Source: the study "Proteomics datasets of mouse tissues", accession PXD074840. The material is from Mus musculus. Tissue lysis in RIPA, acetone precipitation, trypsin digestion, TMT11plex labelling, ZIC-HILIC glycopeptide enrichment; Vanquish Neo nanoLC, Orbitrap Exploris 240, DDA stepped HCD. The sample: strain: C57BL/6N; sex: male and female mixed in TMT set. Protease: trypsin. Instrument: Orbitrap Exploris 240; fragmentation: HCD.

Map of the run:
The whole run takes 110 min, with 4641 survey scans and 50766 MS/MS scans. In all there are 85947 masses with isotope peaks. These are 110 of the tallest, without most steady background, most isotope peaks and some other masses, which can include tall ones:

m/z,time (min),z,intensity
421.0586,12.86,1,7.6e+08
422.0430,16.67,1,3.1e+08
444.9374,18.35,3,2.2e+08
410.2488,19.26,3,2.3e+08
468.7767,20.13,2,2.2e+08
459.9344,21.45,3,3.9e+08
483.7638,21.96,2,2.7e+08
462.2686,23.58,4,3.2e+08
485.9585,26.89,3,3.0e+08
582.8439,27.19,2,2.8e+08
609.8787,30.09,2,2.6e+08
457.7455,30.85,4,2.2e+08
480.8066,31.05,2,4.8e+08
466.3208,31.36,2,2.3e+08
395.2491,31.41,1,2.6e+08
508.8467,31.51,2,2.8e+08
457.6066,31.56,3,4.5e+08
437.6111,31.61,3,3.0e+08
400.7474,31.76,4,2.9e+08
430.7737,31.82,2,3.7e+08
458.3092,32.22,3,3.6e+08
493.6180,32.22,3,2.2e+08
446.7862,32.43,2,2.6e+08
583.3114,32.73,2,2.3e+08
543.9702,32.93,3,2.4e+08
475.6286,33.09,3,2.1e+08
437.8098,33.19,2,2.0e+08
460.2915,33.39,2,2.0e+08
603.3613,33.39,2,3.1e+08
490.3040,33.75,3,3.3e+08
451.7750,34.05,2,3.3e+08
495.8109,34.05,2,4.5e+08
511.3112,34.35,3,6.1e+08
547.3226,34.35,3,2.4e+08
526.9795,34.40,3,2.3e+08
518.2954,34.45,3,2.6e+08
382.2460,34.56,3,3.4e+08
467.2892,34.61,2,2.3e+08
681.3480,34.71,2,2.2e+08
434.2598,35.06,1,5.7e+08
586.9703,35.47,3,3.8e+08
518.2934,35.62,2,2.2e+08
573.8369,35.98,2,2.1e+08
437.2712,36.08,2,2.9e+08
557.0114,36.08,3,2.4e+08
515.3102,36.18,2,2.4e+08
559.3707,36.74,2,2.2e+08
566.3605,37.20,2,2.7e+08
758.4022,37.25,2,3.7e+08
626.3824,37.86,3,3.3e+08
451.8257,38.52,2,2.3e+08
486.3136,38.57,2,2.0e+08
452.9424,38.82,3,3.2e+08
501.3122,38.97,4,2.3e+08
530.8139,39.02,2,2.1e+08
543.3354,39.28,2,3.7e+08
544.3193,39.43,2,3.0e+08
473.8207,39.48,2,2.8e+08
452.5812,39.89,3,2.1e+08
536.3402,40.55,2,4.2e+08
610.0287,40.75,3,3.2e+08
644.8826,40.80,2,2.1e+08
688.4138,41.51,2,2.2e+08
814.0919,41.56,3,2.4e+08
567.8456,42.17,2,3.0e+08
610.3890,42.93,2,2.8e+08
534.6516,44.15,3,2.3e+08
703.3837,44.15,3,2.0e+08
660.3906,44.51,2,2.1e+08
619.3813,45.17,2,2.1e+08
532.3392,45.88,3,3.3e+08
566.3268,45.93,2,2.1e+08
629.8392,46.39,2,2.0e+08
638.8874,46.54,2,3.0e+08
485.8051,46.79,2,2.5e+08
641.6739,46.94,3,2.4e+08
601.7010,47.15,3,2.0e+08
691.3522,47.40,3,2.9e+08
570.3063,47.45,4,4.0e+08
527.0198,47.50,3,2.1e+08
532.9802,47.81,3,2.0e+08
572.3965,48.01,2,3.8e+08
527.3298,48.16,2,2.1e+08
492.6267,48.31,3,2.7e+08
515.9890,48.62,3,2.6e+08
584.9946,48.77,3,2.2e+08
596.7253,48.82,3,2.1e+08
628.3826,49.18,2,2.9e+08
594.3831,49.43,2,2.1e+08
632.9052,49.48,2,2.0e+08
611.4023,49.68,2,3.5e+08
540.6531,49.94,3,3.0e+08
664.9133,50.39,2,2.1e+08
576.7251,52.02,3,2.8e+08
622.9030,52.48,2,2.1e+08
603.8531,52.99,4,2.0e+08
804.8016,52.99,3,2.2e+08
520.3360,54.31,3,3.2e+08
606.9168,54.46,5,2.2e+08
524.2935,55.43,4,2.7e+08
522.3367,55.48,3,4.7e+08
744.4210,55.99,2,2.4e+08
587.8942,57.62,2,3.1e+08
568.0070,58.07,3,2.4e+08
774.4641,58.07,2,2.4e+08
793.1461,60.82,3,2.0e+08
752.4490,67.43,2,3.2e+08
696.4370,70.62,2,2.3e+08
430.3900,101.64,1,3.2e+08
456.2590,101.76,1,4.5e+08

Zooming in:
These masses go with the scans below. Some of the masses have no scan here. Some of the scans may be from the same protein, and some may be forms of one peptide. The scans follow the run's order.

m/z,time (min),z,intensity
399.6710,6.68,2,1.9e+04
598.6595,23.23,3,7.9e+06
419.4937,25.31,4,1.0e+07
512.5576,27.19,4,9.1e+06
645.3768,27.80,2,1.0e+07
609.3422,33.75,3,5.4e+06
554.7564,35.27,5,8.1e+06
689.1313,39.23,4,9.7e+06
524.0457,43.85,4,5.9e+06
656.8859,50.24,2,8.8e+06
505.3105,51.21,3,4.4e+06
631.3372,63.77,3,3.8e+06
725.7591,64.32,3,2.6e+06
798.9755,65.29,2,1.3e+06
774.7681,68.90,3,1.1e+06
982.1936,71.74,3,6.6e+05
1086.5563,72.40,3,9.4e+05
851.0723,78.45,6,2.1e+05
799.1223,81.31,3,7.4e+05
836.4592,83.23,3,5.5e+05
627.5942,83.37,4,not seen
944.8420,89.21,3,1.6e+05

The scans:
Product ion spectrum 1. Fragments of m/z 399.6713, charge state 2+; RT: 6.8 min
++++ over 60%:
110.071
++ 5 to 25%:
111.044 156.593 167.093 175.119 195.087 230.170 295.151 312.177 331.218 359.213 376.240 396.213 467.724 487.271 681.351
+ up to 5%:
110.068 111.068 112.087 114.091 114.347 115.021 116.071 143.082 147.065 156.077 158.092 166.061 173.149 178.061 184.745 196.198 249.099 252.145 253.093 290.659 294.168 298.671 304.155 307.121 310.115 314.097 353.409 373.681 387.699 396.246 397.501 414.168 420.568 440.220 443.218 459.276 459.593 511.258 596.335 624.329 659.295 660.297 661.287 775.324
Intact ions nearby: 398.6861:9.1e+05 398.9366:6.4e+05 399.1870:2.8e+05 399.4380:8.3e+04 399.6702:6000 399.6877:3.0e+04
Leading candidate: no peptide assigned

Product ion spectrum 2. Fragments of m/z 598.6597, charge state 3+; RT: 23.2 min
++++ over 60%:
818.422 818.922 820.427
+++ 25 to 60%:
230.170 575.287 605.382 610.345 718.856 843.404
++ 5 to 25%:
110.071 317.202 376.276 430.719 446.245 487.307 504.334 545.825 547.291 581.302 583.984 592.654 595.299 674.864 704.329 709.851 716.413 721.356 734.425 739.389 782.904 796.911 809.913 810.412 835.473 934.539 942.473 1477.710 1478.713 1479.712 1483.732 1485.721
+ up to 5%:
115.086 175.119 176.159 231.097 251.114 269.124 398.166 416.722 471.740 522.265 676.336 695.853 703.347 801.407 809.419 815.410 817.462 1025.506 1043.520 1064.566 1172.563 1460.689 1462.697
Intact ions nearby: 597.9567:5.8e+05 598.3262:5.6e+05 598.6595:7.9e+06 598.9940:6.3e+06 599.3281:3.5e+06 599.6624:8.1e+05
Leading candidate: [+229.1629]-SEEERVTETQK[+229.1629]
How sure: 99%
Source protein: Radixin (Rdx, P26043)
Interpreted peaks:
230.170,cleaved tag
231.097,TE internal
317.202,b1
376.276,y1
430.719,b5^2
446.245,b2
471.740,b6-NH3^2
487.307,y2-NH3
504.334,y2
522.265,b7-NH3^2
545.825,y7^2
547.291,a3
575.287,b3
592.654,precursor-H2O^3
595.299,b8^2
605.382,y3
610.345,y8^2
674.864,y9^2
676.336,a4
704.329,b4
709.851,b10^2
716.413,y4-H2O
734.425,y4
739.389,y10^2
817.462,y5-H2O
835.473,y5
843.404,b5-NH3
934.539,y6
942.473,b6-NH3
1043.520,b7-NH3
1172.563,b8-NH3

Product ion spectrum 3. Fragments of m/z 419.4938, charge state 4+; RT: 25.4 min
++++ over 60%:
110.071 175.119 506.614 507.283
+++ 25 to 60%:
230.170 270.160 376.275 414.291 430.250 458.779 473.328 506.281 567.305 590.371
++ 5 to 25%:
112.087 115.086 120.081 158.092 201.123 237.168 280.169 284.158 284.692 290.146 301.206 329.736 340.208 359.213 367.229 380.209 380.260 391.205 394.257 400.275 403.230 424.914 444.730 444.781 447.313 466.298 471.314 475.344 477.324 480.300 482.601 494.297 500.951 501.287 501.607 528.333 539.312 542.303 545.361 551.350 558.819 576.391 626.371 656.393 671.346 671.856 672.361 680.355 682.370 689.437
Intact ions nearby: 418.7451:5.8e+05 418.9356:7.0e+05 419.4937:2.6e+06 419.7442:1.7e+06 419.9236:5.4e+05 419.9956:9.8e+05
Leading candidate: [+229.1629]-AK[+229.1629]EEAERLDR
How sure: 99%
Source protein: Radixin (Rdx, P26043)
Interpreted peaks:
112.087,R-NH3 immonium
158.092,y1-NH3
175.119,y1
230.170,cleaved tag
280.169,y4^2
290.146,y2
301.206,b1
329.736,b2^2
380.209,y6^2
394.257,b3^2
403.230,y3
424.914,b7^3
444.730,y7^2
458.779,b4^2
494.297,b5^2
500.951,b9^3
501.287,b9^3 iso1
542.303,y4-NH3
558.819,b6^2
671.346,y5-NH3

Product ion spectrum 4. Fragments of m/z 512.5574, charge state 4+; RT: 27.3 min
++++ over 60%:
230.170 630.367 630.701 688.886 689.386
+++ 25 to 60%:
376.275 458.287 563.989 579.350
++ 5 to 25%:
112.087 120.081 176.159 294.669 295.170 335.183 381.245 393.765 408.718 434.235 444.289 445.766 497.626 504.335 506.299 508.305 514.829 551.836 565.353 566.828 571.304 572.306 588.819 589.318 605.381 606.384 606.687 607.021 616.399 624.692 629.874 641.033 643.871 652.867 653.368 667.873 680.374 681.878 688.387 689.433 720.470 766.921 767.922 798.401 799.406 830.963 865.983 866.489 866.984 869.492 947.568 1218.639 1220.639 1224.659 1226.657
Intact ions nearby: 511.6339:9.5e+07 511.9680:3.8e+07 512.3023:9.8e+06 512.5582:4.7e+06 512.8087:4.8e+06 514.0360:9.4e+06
Leading candidate: [+229.1629]-AQK[+229.1629]ELEEQTRK[+229.1629]
How sure: 99%
Source protein: Radixin (Rdx, P26043)
Interpreted peaks:
112.087,R-NH3 immonium
230.170,cleaved tag
376.275,y1
381.245,y4^2
393.765,b3^2
445.766,y5^2
458.287,b4^2
508.305,precursor-NH3^4
514.829,b5^2
566.828,y7^2
579.350,b6^2
616.399,y3-NH3
643.871,b7^2

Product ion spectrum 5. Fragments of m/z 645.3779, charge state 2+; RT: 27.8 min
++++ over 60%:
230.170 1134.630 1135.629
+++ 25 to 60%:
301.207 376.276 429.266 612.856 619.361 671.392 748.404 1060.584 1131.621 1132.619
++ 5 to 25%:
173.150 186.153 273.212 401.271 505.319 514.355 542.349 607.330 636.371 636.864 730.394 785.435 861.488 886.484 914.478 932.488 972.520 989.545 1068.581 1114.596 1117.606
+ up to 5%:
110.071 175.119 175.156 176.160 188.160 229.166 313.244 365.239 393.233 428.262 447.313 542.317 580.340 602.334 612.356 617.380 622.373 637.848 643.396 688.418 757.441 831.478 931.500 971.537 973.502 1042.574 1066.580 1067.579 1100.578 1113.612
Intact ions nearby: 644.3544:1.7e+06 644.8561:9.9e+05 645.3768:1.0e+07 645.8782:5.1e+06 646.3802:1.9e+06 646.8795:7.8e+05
Leading candidate: [+229.1629]-AQLENEK[+229.1629]
How sure: 99%
Source protein: Radixin (Rdx, P26043) (or a close relative)
Interpreted peaks:
230.170,cleaved tag
273.212,a1
301.207,b1
376.276,y1
401.271,a2
429.266,b2
505.319,y2
514.355,a3
542.349,b3
602.334,y3-NH3
619.361,y3
636.371,precursor-H2O^2
636.864,precursor-NH3^2
643.396,a4
671.392,b4
730.394,y4-H2O
748.404,y4
757.441,a5
785.435,b5
861.488,y5
886.484,a6
914.478,b6
971.537,y6-H2O
972.520,y6-NH3
989.545,y6

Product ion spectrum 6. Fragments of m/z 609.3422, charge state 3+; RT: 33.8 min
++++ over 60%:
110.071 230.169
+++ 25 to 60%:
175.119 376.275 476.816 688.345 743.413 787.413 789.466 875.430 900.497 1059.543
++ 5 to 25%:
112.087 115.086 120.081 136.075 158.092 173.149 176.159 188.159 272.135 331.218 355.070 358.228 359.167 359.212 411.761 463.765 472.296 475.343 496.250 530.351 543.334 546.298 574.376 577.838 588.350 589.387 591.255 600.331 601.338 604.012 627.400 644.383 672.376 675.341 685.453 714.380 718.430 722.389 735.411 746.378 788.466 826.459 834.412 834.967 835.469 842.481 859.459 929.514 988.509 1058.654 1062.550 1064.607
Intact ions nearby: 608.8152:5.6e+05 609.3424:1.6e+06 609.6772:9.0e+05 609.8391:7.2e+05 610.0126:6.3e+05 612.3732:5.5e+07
Leading candidate: [+229.1629]-TQNDVLHAENVK[+229.1629]
How sure: 99%
Source protein: Radixin (Rdx, P26043)
Interpreted peaks:
110.071,H immonium
230.169,cleaved tag
331.218,b1
376.275,y1
463.765,y6^2
475.343,y2
589.387,y3
688.345,b4
718.430,y4
787.413,b5
789.466,y5
900.497,b6

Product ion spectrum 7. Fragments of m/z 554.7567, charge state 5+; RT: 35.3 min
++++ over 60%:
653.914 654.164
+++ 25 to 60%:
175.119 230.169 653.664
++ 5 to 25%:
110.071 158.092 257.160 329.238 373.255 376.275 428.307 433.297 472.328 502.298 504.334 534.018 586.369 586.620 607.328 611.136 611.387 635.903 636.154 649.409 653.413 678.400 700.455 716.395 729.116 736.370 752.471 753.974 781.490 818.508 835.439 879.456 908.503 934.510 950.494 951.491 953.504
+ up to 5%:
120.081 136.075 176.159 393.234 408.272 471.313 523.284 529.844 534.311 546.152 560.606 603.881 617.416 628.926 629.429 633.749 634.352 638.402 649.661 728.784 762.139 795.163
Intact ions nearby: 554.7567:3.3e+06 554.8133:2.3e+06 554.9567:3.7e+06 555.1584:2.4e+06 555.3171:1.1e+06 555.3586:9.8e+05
Leading candidate: [+229.1629]-VVPEK[+229.1629]GTADK[+229.1629]K[+229.1629]PAVGK[+229.1629]
How sure: 90%
Source protein: Large ribosomal subunit protein uL4 (Rpl4, Q9D8E6)
Interpreted peaks:
230.169,cleaved tag
329.238,b1
376.275,y1
428.307,b2
433.297,y2
472.328,y7^3
678.400,b9^2
700.455,y5
781.490,y14^3

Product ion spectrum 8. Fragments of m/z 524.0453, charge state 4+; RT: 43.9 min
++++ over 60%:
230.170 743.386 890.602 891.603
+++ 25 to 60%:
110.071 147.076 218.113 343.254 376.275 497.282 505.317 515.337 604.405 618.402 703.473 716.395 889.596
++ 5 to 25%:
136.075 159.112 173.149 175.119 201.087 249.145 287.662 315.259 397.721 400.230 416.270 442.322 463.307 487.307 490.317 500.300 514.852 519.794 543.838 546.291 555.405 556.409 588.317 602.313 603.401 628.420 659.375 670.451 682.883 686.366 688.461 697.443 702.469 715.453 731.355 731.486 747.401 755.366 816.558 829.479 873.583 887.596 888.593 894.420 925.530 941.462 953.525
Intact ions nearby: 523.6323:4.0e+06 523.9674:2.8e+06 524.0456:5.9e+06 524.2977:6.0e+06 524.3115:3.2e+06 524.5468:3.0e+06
Leading candidate: [+229.1629]-EGWEYLK[+229.1629]EHSK[+229.1629]
How sure: 90%
Source protein: MICOS complex subunit MIC13 (Micos13, Q8R404)
Interpreted peaks:
110.071,H immonium
136.075,Y immonium
230.170,cleaved tag
376.275,y1
463.307,y2
519.794,precursor-NH3^4
543.838,y5^2
602.313,b3
682.883,b7^2
731.355,b4
747.401,b8^2
894.420,b5
Probable second peptide in the scan: [+229.1629]-VSVISVEEPPQR, charge 3, m/z 523.63; its peaks: y1 175.119, y3 400.230, b2 416.270, y4 497.282, b3 515.337, b4 628.420, b5 715.453, y6 755.366, y8 941.462

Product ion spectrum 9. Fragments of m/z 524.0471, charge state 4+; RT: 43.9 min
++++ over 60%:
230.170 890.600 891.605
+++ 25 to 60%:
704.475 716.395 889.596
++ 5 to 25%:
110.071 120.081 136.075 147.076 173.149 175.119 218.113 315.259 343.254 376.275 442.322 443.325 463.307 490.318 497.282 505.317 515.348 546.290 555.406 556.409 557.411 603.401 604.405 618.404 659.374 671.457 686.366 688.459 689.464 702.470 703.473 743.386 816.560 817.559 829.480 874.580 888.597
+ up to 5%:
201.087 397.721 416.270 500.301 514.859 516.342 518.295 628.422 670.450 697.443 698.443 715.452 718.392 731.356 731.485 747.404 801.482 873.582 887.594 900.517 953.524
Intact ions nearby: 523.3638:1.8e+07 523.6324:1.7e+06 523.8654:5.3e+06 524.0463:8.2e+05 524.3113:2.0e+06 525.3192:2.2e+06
The same precursor as scan 8 and at about the same time. Recurring here: that scan's b4, b8^2, y1 and y2.
Leading candidate: [+229.1629]-EGWEYLK[+229.1629]EHSK[+229.1629]
How sure: 90%
Source protein: MICOS complex subunit MIC13 (Micos13, Q8R404)
Interpreted peaks:
110.071,H immonium
136.075,Y immonium
230.170,cleaved tag
376.275,y1
463.307,y2
731.356,b4
747.404,b8^2

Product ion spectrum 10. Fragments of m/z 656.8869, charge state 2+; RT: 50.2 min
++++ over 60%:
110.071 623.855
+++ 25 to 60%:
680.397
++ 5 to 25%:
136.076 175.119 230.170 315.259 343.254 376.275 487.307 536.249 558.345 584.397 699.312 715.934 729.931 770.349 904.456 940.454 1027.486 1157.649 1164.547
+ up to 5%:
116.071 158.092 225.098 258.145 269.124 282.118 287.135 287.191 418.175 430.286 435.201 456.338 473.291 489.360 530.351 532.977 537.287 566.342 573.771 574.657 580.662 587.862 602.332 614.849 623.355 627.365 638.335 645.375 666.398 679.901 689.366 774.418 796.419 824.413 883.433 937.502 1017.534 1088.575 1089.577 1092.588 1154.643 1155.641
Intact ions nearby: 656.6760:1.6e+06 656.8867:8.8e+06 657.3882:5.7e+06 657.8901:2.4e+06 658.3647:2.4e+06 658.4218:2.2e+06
Leading candidate: [+229.1629]-GYSTWLK[+229.1629]
How sure: 90%
Source protein: Radixin (Rdx, P26043)
Interpreted peaks:
136.076,Y immonium
230.170,cleaved tag
287.191,b1
376.275,y1
489.360,y2
537.287,b3
638.335,b4
796.419,a5
824.413,b5
937.502,b6
Probable second peptide in the scan: [+229.1629]-ISGASEK[+229.1629]DIVHSGLAYTMER, charge 4, m/z 656.35; its peaks: y1 175.119, b2 430.286, y3 435.201, b3 487.307, y4 536.249, b4 558.345, b5 645.375, y5 699.312, y6 770.349, b6 774.418, y7 883.433, y8 940.454, y9 1027.486, y10 1164.547

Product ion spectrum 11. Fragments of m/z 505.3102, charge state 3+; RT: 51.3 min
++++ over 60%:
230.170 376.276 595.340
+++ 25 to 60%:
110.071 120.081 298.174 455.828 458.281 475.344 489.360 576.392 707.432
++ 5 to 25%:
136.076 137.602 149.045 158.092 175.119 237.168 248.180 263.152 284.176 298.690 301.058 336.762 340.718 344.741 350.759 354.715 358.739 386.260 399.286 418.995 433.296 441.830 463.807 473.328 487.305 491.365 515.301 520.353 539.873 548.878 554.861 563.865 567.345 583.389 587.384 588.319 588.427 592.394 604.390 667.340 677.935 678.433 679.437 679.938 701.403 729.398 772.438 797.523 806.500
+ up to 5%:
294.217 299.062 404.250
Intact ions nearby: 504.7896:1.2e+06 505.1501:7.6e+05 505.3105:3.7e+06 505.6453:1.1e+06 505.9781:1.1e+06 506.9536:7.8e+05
Leading candidate: [+229.1629]-LDHIVMTVK[+229.1629]
How sure: 99%
Source protein: Glyoxalase domain-containing protein 5 (Glod5, Q9D8I3)
Interpreted peaks:
110.071,H immonium
230.170,cleaved tag
298.174,b3^2
354.715,b4^2
376.276,y1
404.250,b5^2
458.281,b2
475.344,y2
567.345,a3
576.392,y3
595.340,b3
707.432,y4
806.500,y5

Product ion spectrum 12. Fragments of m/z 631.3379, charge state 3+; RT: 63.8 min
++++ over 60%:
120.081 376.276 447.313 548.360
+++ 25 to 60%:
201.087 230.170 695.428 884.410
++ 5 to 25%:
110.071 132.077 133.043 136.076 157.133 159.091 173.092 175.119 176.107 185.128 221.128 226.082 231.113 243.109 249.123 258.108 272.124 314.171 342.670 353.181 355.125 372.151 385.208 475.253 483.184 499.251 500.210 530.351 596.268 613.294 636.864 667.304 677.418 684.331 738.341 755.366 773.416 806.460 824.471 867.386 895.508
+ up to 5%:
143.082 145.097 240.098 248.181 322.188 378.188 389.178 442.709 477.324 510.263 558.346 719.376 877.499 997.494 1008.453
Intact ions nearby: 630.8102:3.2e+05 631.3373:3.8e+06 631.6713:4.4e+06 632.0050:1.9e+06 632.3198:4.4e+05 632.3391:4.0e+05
Leading candidate: NQEQLAAELAEFTAK[+229.1629]
How sure: 99%
Source protein: Radixin (Rdx, P26043)
Interpreted peaks:
120.081,F immonium
143.082,AA internal
145.097,TA-CO internal
157.133,LA-CO internal
173.092,TA internal
185.128,LA internal
201.087,AE internal
221.128,FT-CO internal
226.082,b2-NH3
230.170,cleaved tag
231.113,FT-H2O internal
240.098,QE-H2O internal
243.109,b2
249.123,FT internal
258.108,QE internal
272.124,AAE internal
314.171,AEL internal
355.125,b3-NH3
372.151,b3
376.276,y1
385.208,LAAE internal
447.313,y2
483.184,b4-NH3
499.251,QEQL internal
500.210,b4
530.351,y3-H2O
548.360,y3
596.268,b5-NH3
613.294,b5
667.304,b6-NH3
677.418,y4-H2O
684.331,b6
695.428,y4
738.341,b7-NH3
755.366,b7
806.460,y5-H2O
824.471,y5
867.386,b8-NH3
877.499,y6-H2O
884.410,b8
895.508,y6
997.494,b9

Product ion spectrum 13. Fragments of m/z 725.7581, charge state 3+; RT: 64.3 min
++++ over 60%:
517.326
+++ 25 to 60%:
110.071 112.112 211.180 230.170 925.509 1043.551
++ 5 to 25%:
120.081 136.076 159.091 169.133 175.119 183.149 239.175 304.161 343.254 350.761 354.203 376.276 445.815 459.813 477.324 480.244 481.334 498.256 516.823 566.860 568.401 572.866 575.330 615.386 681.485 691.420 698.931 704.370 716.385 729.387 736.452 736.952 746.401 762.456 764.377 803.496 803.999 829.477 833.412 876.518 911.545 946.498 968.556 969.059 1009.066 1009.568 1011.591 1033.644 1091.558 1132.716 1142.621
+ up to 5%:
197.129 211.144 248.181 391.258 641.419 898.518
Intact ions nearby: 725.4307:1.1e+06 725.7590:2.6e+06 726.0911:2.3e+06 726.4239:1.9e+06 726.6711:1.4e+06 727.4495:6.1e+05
Leading candidate: [+229.1629]-LK[+229.1629]AFDVPIEEGPVFR
How sure: 99%
Source protein: Glyoxalase domain-containing protein 5 (Glod5, Q9D8I3)
Interpreted peaks:
120.081,F immonium
169.133,VP-CO internal
175.119,y1
183.149,PI-CO internal
197.129,VP internal
211.144,PI internal
230.170,cleaved tag
343.254,b1
350.761,b2^2
459.813,b4^2
517.326,b5^2
566.860,b6^2
575.330,y5
615.386,b7^2
704.370,y6
736.452,b9^2
736.952,b9^2 iso1
829.477,b11^2
833.412,y7
946.498,y8
1033.644,b5
1043.551,y9
1132.716,b6
1142.621,y10

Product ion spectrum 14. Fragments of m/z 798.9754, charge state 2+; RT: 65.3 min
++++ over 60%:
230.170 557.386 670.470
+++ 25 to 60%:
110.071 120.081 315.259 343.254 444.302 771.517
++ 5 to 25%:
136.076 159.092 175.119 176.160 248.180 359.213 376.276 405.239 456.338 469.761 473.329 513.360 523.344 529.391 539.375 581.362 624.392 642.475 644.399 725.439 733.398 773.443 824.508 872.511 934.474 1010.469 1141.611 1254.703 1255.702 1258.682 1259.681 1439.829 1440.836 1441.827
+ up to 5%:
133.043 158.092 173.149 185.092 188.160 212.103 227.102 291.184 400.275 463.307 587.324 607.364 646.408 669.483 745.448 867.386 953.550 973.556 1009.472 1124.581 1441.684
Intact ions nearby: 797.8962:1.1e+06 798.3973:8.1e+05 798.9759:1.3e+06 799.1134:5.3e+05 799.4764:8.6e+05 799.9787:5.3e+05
Leading candidate: [+229.1629]-ILGMEVTTFK[+229.1629]
How sure: 99%
Source protein: Glyoxalase domain-containing protein 5 (Glod5, Q9D8I3)
Interpreted peaks:
120.081,F immonium
230.170,cleaved tag
315.259,a1
343.254,b1
376.276,y1
456.338,b2
513.360,b3
523.344,y2
607.364,y3-NH3
624.392,y3
644.399,b4
725.439,y4
745.448,a5
773.443,b5
824.508,y5
872.511,b6
953.550,y6
973.556,b7
1124.581,y8-NH3
1141.611,y8
1254.703,y9
1255.702,y9 iso1

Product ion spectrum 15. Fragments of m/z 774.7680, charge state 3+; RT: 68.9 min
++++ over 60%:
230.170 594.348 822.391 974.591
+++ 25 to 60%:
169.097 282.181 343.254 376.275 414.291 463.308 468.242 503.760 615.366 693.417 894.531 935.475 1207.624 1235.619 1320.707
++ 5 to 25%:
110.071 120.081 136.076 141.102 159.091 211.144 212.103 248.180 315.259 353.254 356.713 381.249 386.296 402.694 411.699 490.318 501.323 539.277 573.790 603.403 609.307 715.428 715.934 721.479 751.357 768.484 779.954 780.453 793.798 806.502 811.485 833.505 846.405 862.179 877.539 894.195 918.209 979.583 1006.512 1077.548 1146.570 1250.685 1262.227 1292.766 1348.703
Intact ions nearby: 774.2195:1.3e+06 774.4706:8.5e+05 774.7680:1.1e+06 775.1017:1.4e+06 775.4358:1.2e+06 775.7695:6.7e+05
Leading candidate: RYAIC[+57.0215]SALAASALPALVMSK[+229.1629]
How sure: 99%
Source protein: Large ribosomal subunit protein uL4 (Rpl4, Q9D8E6)
Interpreted peaks:
136.076,Y immonium
141.102,PA-CO internal
169.097,PA internal
211.144,LP internal
230.170,cleaved tag
282.181,ALP internal
376.275,y1
381.249,PALV internal
402.694,b7-H2O^2
411.699,b7^2
463.308,y2
468.242,b8^2
503.760,b9^2
539.277,b10^2
573.790,b11-H2O^2
594.348,y3
609.307,b12-H2O^2
693.417,y4
751.357,b6
806.502,y5
822.391,b7
877.539,y6
935.475,b8
974.591,y7
1006.512,b9
1077.548,b10
1146.570,b11-H2O
1207.624,a12
1235.619,b12
1320.707,a13
1348.703,b13

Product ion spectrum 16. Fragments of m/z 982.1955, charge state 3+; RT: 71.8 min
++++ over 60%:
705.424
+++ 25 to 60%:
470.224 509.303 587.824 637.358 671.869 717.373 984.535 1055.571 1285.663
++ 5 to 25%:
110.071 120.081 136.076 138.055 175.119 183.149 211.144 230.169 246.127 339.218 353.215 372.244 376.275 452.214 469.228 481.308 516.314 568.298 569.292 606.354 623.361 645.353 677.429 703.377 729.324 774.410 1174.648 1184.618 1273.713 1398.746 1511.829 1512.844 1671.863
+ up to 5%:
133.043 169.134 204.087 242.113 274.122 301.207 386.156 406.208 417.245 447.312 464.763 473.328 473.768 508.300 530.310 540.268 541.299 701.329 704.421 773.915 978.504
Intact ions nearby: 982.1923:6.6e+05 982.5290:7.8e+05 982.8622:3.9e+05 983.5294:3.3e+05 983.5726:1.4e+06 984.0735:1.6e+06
Leading candidate: [+229.1629]-AAHPVPGSLDVC[+57.0215]LITEAPLEEVIER
How sure: 99%
Source protein: Glyoxalase domain-containing protein 5 (Glod5, Q9D8I3)
Interpreted peaks:
110.071,H immonium
133.043,C(cam) immonium
175.119,y1
183.149,PL-CO internal
211.144,PL internal
230.169,cleaved tag
242.113,PGS internal
246.127,C[+57.0215]L-CO internal
274.122,C[+57.0215]L internal
301.207,b1
353.215,b5^2
372.244,b2
417.245,y3
464.763,b8-H2O^2
469.228,PLEE internal
470.224,PGSLD internal
473.768,b8^2
481.308,a3
509.303,b3
516.314,y4
530.310,b9^2
568.298,PLEEV internal
569.292,PGSLDV internal
587.824,b10^2
606.354,b4
637.358,b11^2
645.353,y5
677.429,a5
705.424,b5
717.373,b12^2
773.915,b13^2
774.410,b13^2 iso1
984.535,y8
1055.571,y9
1174.648,b10
1184.618,y10
1273.713,b11
1285.663,y11
1398.746,y12
1511.829,y13
1512.844,y13 iso1
1671.863,y14

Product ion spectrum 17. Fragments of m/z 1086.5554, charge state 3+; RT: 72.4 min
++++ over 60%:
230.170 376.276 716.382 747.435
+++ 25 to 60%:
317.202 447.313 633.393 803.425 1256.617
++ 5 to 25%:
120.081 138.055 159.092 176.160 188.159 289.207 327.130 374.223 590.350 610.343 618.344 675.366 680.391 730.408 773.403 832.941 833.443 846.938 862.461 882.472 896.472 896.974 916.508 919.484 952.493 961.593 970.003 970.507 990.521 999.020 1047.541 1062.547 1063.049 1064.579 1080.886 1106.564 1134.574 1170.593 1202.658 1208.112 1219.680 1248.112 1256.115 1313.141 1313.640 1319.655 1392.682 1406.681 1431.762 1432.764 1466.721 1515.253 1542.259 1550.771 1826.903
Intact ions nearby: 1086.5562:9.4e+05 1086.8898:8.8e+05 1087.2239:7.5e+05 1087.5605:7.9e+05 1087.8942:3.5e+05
Leading candidate: no reliable match
Seems to contain ions of: [+229.1629]-SGPFGQIFRPDNFVFGQSGAGNNWAK[+229.1629], charge 3, m/z 1086.23; its peaks: b2 374.223, y1 376.276, y2 447.313, b4 618.344, y3 633.393, b5 675.366, y4 747.435, b6 803.425, b7 916.508, b9 1219.680, b11 1431.762

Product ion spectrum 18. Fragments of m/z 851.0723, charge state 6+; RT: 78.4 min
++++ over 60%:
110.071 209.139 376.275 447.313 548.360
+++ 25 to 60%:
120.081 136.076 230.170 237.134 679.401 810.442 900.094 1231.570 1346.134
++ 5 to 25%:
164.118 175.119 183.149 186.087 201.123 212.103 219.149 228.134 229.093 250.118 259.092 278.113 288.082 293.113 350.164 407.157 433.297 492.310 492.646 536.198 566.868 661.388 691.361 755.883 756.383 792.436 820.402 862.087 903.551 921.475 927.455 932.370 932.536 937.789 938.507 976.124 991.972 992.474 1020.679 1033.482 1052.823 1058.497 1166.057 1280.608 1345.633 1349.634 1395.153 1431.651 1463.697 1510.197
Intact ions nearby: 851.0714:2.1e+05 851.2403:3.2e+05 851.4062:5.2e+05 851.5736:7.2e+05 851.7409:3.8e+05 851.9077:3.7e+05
Leading candidate: no peptide assigned

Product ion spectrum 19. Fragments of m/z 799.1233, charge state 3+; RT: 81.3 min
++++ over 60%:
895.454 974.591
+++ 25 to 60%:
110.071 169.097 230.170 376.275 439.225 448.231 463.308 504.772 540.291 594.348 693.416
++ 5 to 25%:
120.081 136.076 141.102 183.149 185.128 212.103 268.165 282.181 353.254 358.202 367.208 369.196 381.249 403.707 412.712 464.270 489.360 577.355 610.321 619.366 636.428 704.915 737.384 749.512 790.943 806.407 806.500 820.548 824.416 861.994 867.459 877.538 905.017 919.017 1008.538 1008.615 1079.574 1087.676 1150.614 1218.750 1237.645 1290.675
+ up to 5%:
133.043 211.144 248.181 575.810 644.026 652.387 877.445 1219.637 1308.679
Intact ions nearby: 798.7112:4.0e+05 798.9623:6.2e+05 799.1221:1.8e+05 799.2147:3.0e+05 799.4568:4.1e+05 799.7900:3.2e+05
Against scan 15, this peptide measures about 73.07 Da heavier. Shared peaks include that scan's y1, y2, y3, y4, y5, y6 and y7. Shifted by that mass: scan 15's b6 to 824.416 (b5 here), b7 to 895.454 (b6 here), b8 to 1008.538 (b7 here), b9 to 1079.574 (b8 here), b10 to 1150.614 (b9 here).
Leading candidate: [+229.1629]-YAIC[+57.0215]SALAASALPALVMSK[+229.1629]
How sure: 99%
Source protein: Large ribosomal subunit protein uL4 (Rpl4, Q9D8E6)
Interpreted peaks:
133.043,C(cam) immonium
136.076,Y immonium
141.102,PA-CO internal
169.097,PA internal
183.149,LP-CO internal
185.128,AI internal
211.144,LP internal
230.170,cleaved tag
282.181,ALP internal
376.275,y1
381.249,PALV internal
463.308,y2
464.270,b2
577.355,b3
594.348,y3
693.416,y4
737.384,b4
806.407,b5-H2O
806.500,y5
824.416,b5
867.459,a6
877.445,b6-H2O
877.538,y6
895.454,b6
974.591,y7
1008.538,b7
1079.574,b8
1087.676,y8
1150.614,b9
1219.637,b10-H2O
1237.645,b10
1290.675,b11-H2O
1308.679,b11

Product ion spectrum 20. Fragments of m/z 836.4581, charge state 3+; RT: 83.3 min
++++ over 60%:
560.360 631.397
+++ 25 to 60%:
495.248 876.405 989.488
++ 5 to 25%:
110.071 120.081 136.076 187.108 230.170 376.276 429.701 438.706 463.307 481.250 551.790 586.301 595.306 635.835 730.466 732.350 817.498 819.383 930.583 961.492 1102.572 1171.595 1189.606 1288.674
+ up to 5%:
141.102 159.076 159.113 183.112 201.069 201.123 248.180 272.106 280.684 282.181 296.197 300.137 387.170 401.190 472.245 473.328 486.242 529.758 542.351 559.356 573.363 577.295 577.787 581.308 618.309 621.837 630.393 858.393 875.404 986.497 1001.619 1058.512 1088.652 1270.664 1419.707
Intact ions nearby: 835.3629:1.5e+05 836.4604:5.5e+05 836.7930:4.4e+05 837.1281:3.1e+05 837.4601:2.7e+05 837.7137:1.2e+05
Leading candidate: [+229.1629]-DSWNSGIISVMSALSVAPSK[+229.1629]
How sure: 99%
Source protein: MICOS complex subunit MIC13 (Micos13, Q8R404)
Interpreted peaks:
159.076,SA internal
159.113,SV-CO internal
183.112,IS-H2O internal
187.108,SV internal
201.123,IS internal
230.170,cleaved tag
280.684,y3^2
376.276,y1
463.307,y2
542.351,y3-H2O
560.360,y3
618.309,b3
631.397,y4
730.466,y5
732.350,b4
817.498,y6
819.383,b5
858.393,b6-H2O
876.405,b6
930.583,y7
961.492,a7
989.488,b7
1001.619,y8
1088.652,y9
1102.572,b8
1171.595,b9-H2O
1189.606,b9
1270.664,b10-H2O
1288.674,b10
1419.707,b11

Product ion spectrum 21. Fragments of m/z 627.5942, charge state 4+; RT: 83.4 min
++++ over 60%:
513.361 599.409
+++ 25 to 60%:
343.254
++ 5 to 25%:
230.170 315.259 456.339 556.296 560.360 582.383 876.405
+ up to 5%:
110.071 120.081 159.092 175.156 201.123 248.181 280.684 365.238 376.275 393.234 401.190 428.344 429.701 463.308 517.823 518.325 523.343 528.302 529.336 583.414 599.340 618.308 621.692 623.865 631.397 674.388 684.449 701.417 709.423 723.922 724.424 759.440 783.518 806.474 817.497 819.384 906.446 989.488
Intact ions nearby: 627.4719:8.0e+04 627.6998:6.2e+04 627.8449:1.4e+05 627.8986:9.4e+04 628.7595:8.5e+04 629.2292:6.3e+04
The same neutral mass as scan 20, in a different charge state and at about the same time. Shared peaks include that scan's b6, b7, y1, y2, y3, y3^2, y4 and y6.
Leading candidate: [+229.1629]-DSWNSGIISVMSALSVAPSK[+229.1629]
How sure: 90%
Source protein: MICOS complex subunit MIC13 (Micos13, Q8R404)
Interpreted peaks:
159.092,W immonium
230.170,cleaved tag
280.684,y3^2
376.275,y1
463.308,y2
560.360,y3
618.308,b3
631.397,y4
817.497,y6
819.384,b5
876.405,b6
989.488,b7

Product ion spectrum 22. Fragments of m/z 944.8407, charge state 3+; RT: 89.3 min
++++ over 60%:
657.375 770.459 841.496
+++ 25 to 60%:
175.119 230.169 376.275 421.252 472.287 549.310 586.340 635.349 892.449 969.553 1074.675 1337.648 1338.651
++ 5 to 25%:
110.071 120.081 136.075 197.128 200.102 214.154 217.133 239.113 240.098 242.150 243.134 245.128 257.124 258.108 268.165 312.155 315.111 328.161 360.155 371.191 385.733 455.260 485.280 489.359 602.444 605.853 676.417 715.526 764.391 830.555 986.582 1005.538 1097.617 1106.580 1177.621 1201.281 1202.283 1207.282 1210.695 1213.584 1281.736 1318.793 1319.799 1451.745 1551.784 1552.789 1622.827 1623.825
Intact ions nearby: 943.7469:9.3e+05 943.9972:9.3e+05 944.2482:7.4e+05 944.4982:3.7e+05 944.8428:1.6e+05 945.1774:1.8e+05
Leading candidate: [+229.1629]-QLDALAQQIATLC[+57.0215]ATLQEYPSIR
How sure: 99%
Source protein: Syntaxin-binding protein 2 (Stxbp2, Q64324)
Interpreted peaks:
136.075,Y immonium
175.119,y1
200.102,AQ internal
214.154,QI-CO internal
230.169,cleaved tag
240.098,QE-H2O internal
242.150,QI internal
257.124,QQ internal
258.108,QE internal
328.161,AQQ internal
371.191,LQE internal
455.260,y4-NH3
472.287,y4
586.340,b3
635.349,y5
657.375,b4
764.391,y6
770.459,b5
841.496,b6
892.449,y7
969.553,b7
1005.538,y8
1097.617,b8
1106.580,y9
1177.621,y10
1210.695,b9
1281.736,b10
1337.648,y11
1338.651,y11 iso1
1551.784,y13
1552.789,y13 iso1
1622.827,y14
1623.825,y14 iso1

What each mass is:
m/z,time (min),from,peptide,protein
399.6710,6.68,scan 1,unknown,-
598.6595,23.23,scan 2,[+229.1629]-SEEERVTETQK[+229.1629],Rdx
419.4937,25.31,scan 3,[+229.1629]-AK[+229.1629]EEAERLDR,Rdx
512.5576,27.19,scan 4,[+229.1629]-AQK[+229.1629]ELEEQTRK[+229.1629],Rdx
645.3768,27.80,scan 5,[+229.1629]-AQLENEK[+229.1629],Rdx (or a close relative)
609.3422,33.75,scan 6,[+229.1629]-TQNDVLHAENVK[+229.1629],Rdx
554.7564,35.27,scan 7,[+229.1629]-VVPEK[+229.1629]GTADK[+229.1629]K[+229.1629]PAVGK[+229.1629],Rpl4
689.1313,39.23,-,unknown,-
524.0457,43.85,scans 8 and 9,[+229.1629]-EGWEYLK[+229.1629]EHSK[+229.1629],Micos13
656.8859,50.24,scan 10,[+229.1629]-GYSTWLK[+229.1629],Rdx
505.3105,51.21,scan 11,[+229.1629]-LDHIVMTVK[+229.1629],Glod5
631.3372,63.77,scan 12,NQEQLAAELAEFTAK[+229.1629],Rdx
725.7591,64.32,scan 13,[+229.1629]-LK[+229.1629]AFDVPIEEGPVFR,Glod5
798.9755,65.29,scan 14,[+229.1629]-ILGMEVTTFK[+229.1629],Glod5
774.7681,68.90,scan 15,RYAIC[+57.0215]SALAASALPALVMSK[+229.1629],Rpl4
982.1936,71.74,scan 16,[+229.1629]-AAHPVPGSLDVC[+57.0215]LITEAPLEEVIER,Glod5
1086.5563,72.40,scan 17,unknown,-
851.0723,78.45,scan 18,unknown,-
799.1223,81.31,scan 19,[+229.1629]-YAIC[+57.0215]SALAASALPALVMSK[+229.1629],Rpl4
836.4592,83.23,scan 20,[+229.1629]-DSWNSGIISVMSALSVAPSK[+229.1629],Micos13
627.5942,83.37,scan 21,[+229.1629]-DSWNSGIISVMSALSVAPSK[+229.1629],Micos13
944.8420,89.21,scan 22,[+229.1629]-QLDALAQQIATLC[+57.0215]ATLQEYPSIR,Stxbp2

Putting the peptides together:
- Scans 2, 3, 4, 5, 6, 10 and 12: 7 peptides of Radixin (Rdx, P26043). These scans cover residues 54-60, 321-327, 361-371, 382-391, 413-427, 510-520 and 545-556 of its 583 residues. 1 of the peptides could also come from a close relative.
- Scans 7, 15 and 19: 3 peptides of Large ribosomal subunit protein uL4 (Rpl4, Q9D8E6). These scans cover residues 121-140 and 368-383 of its 419 residues.
- Scans 8, 9, 20 and 21: 2 peptides of MICOS complex subunit MIC13 (Micos13, Q8R404). These scans cover residues 83-102 and 109-119 of its 119 residues.
- Scans 11, 13, 14 and 16: 4 peptides of Glyoxalase domain-containing protein 5 (Glod5, Q9D8I3). These scans cover residues 26-34, 46-55 and 81-120 of its 148 residues.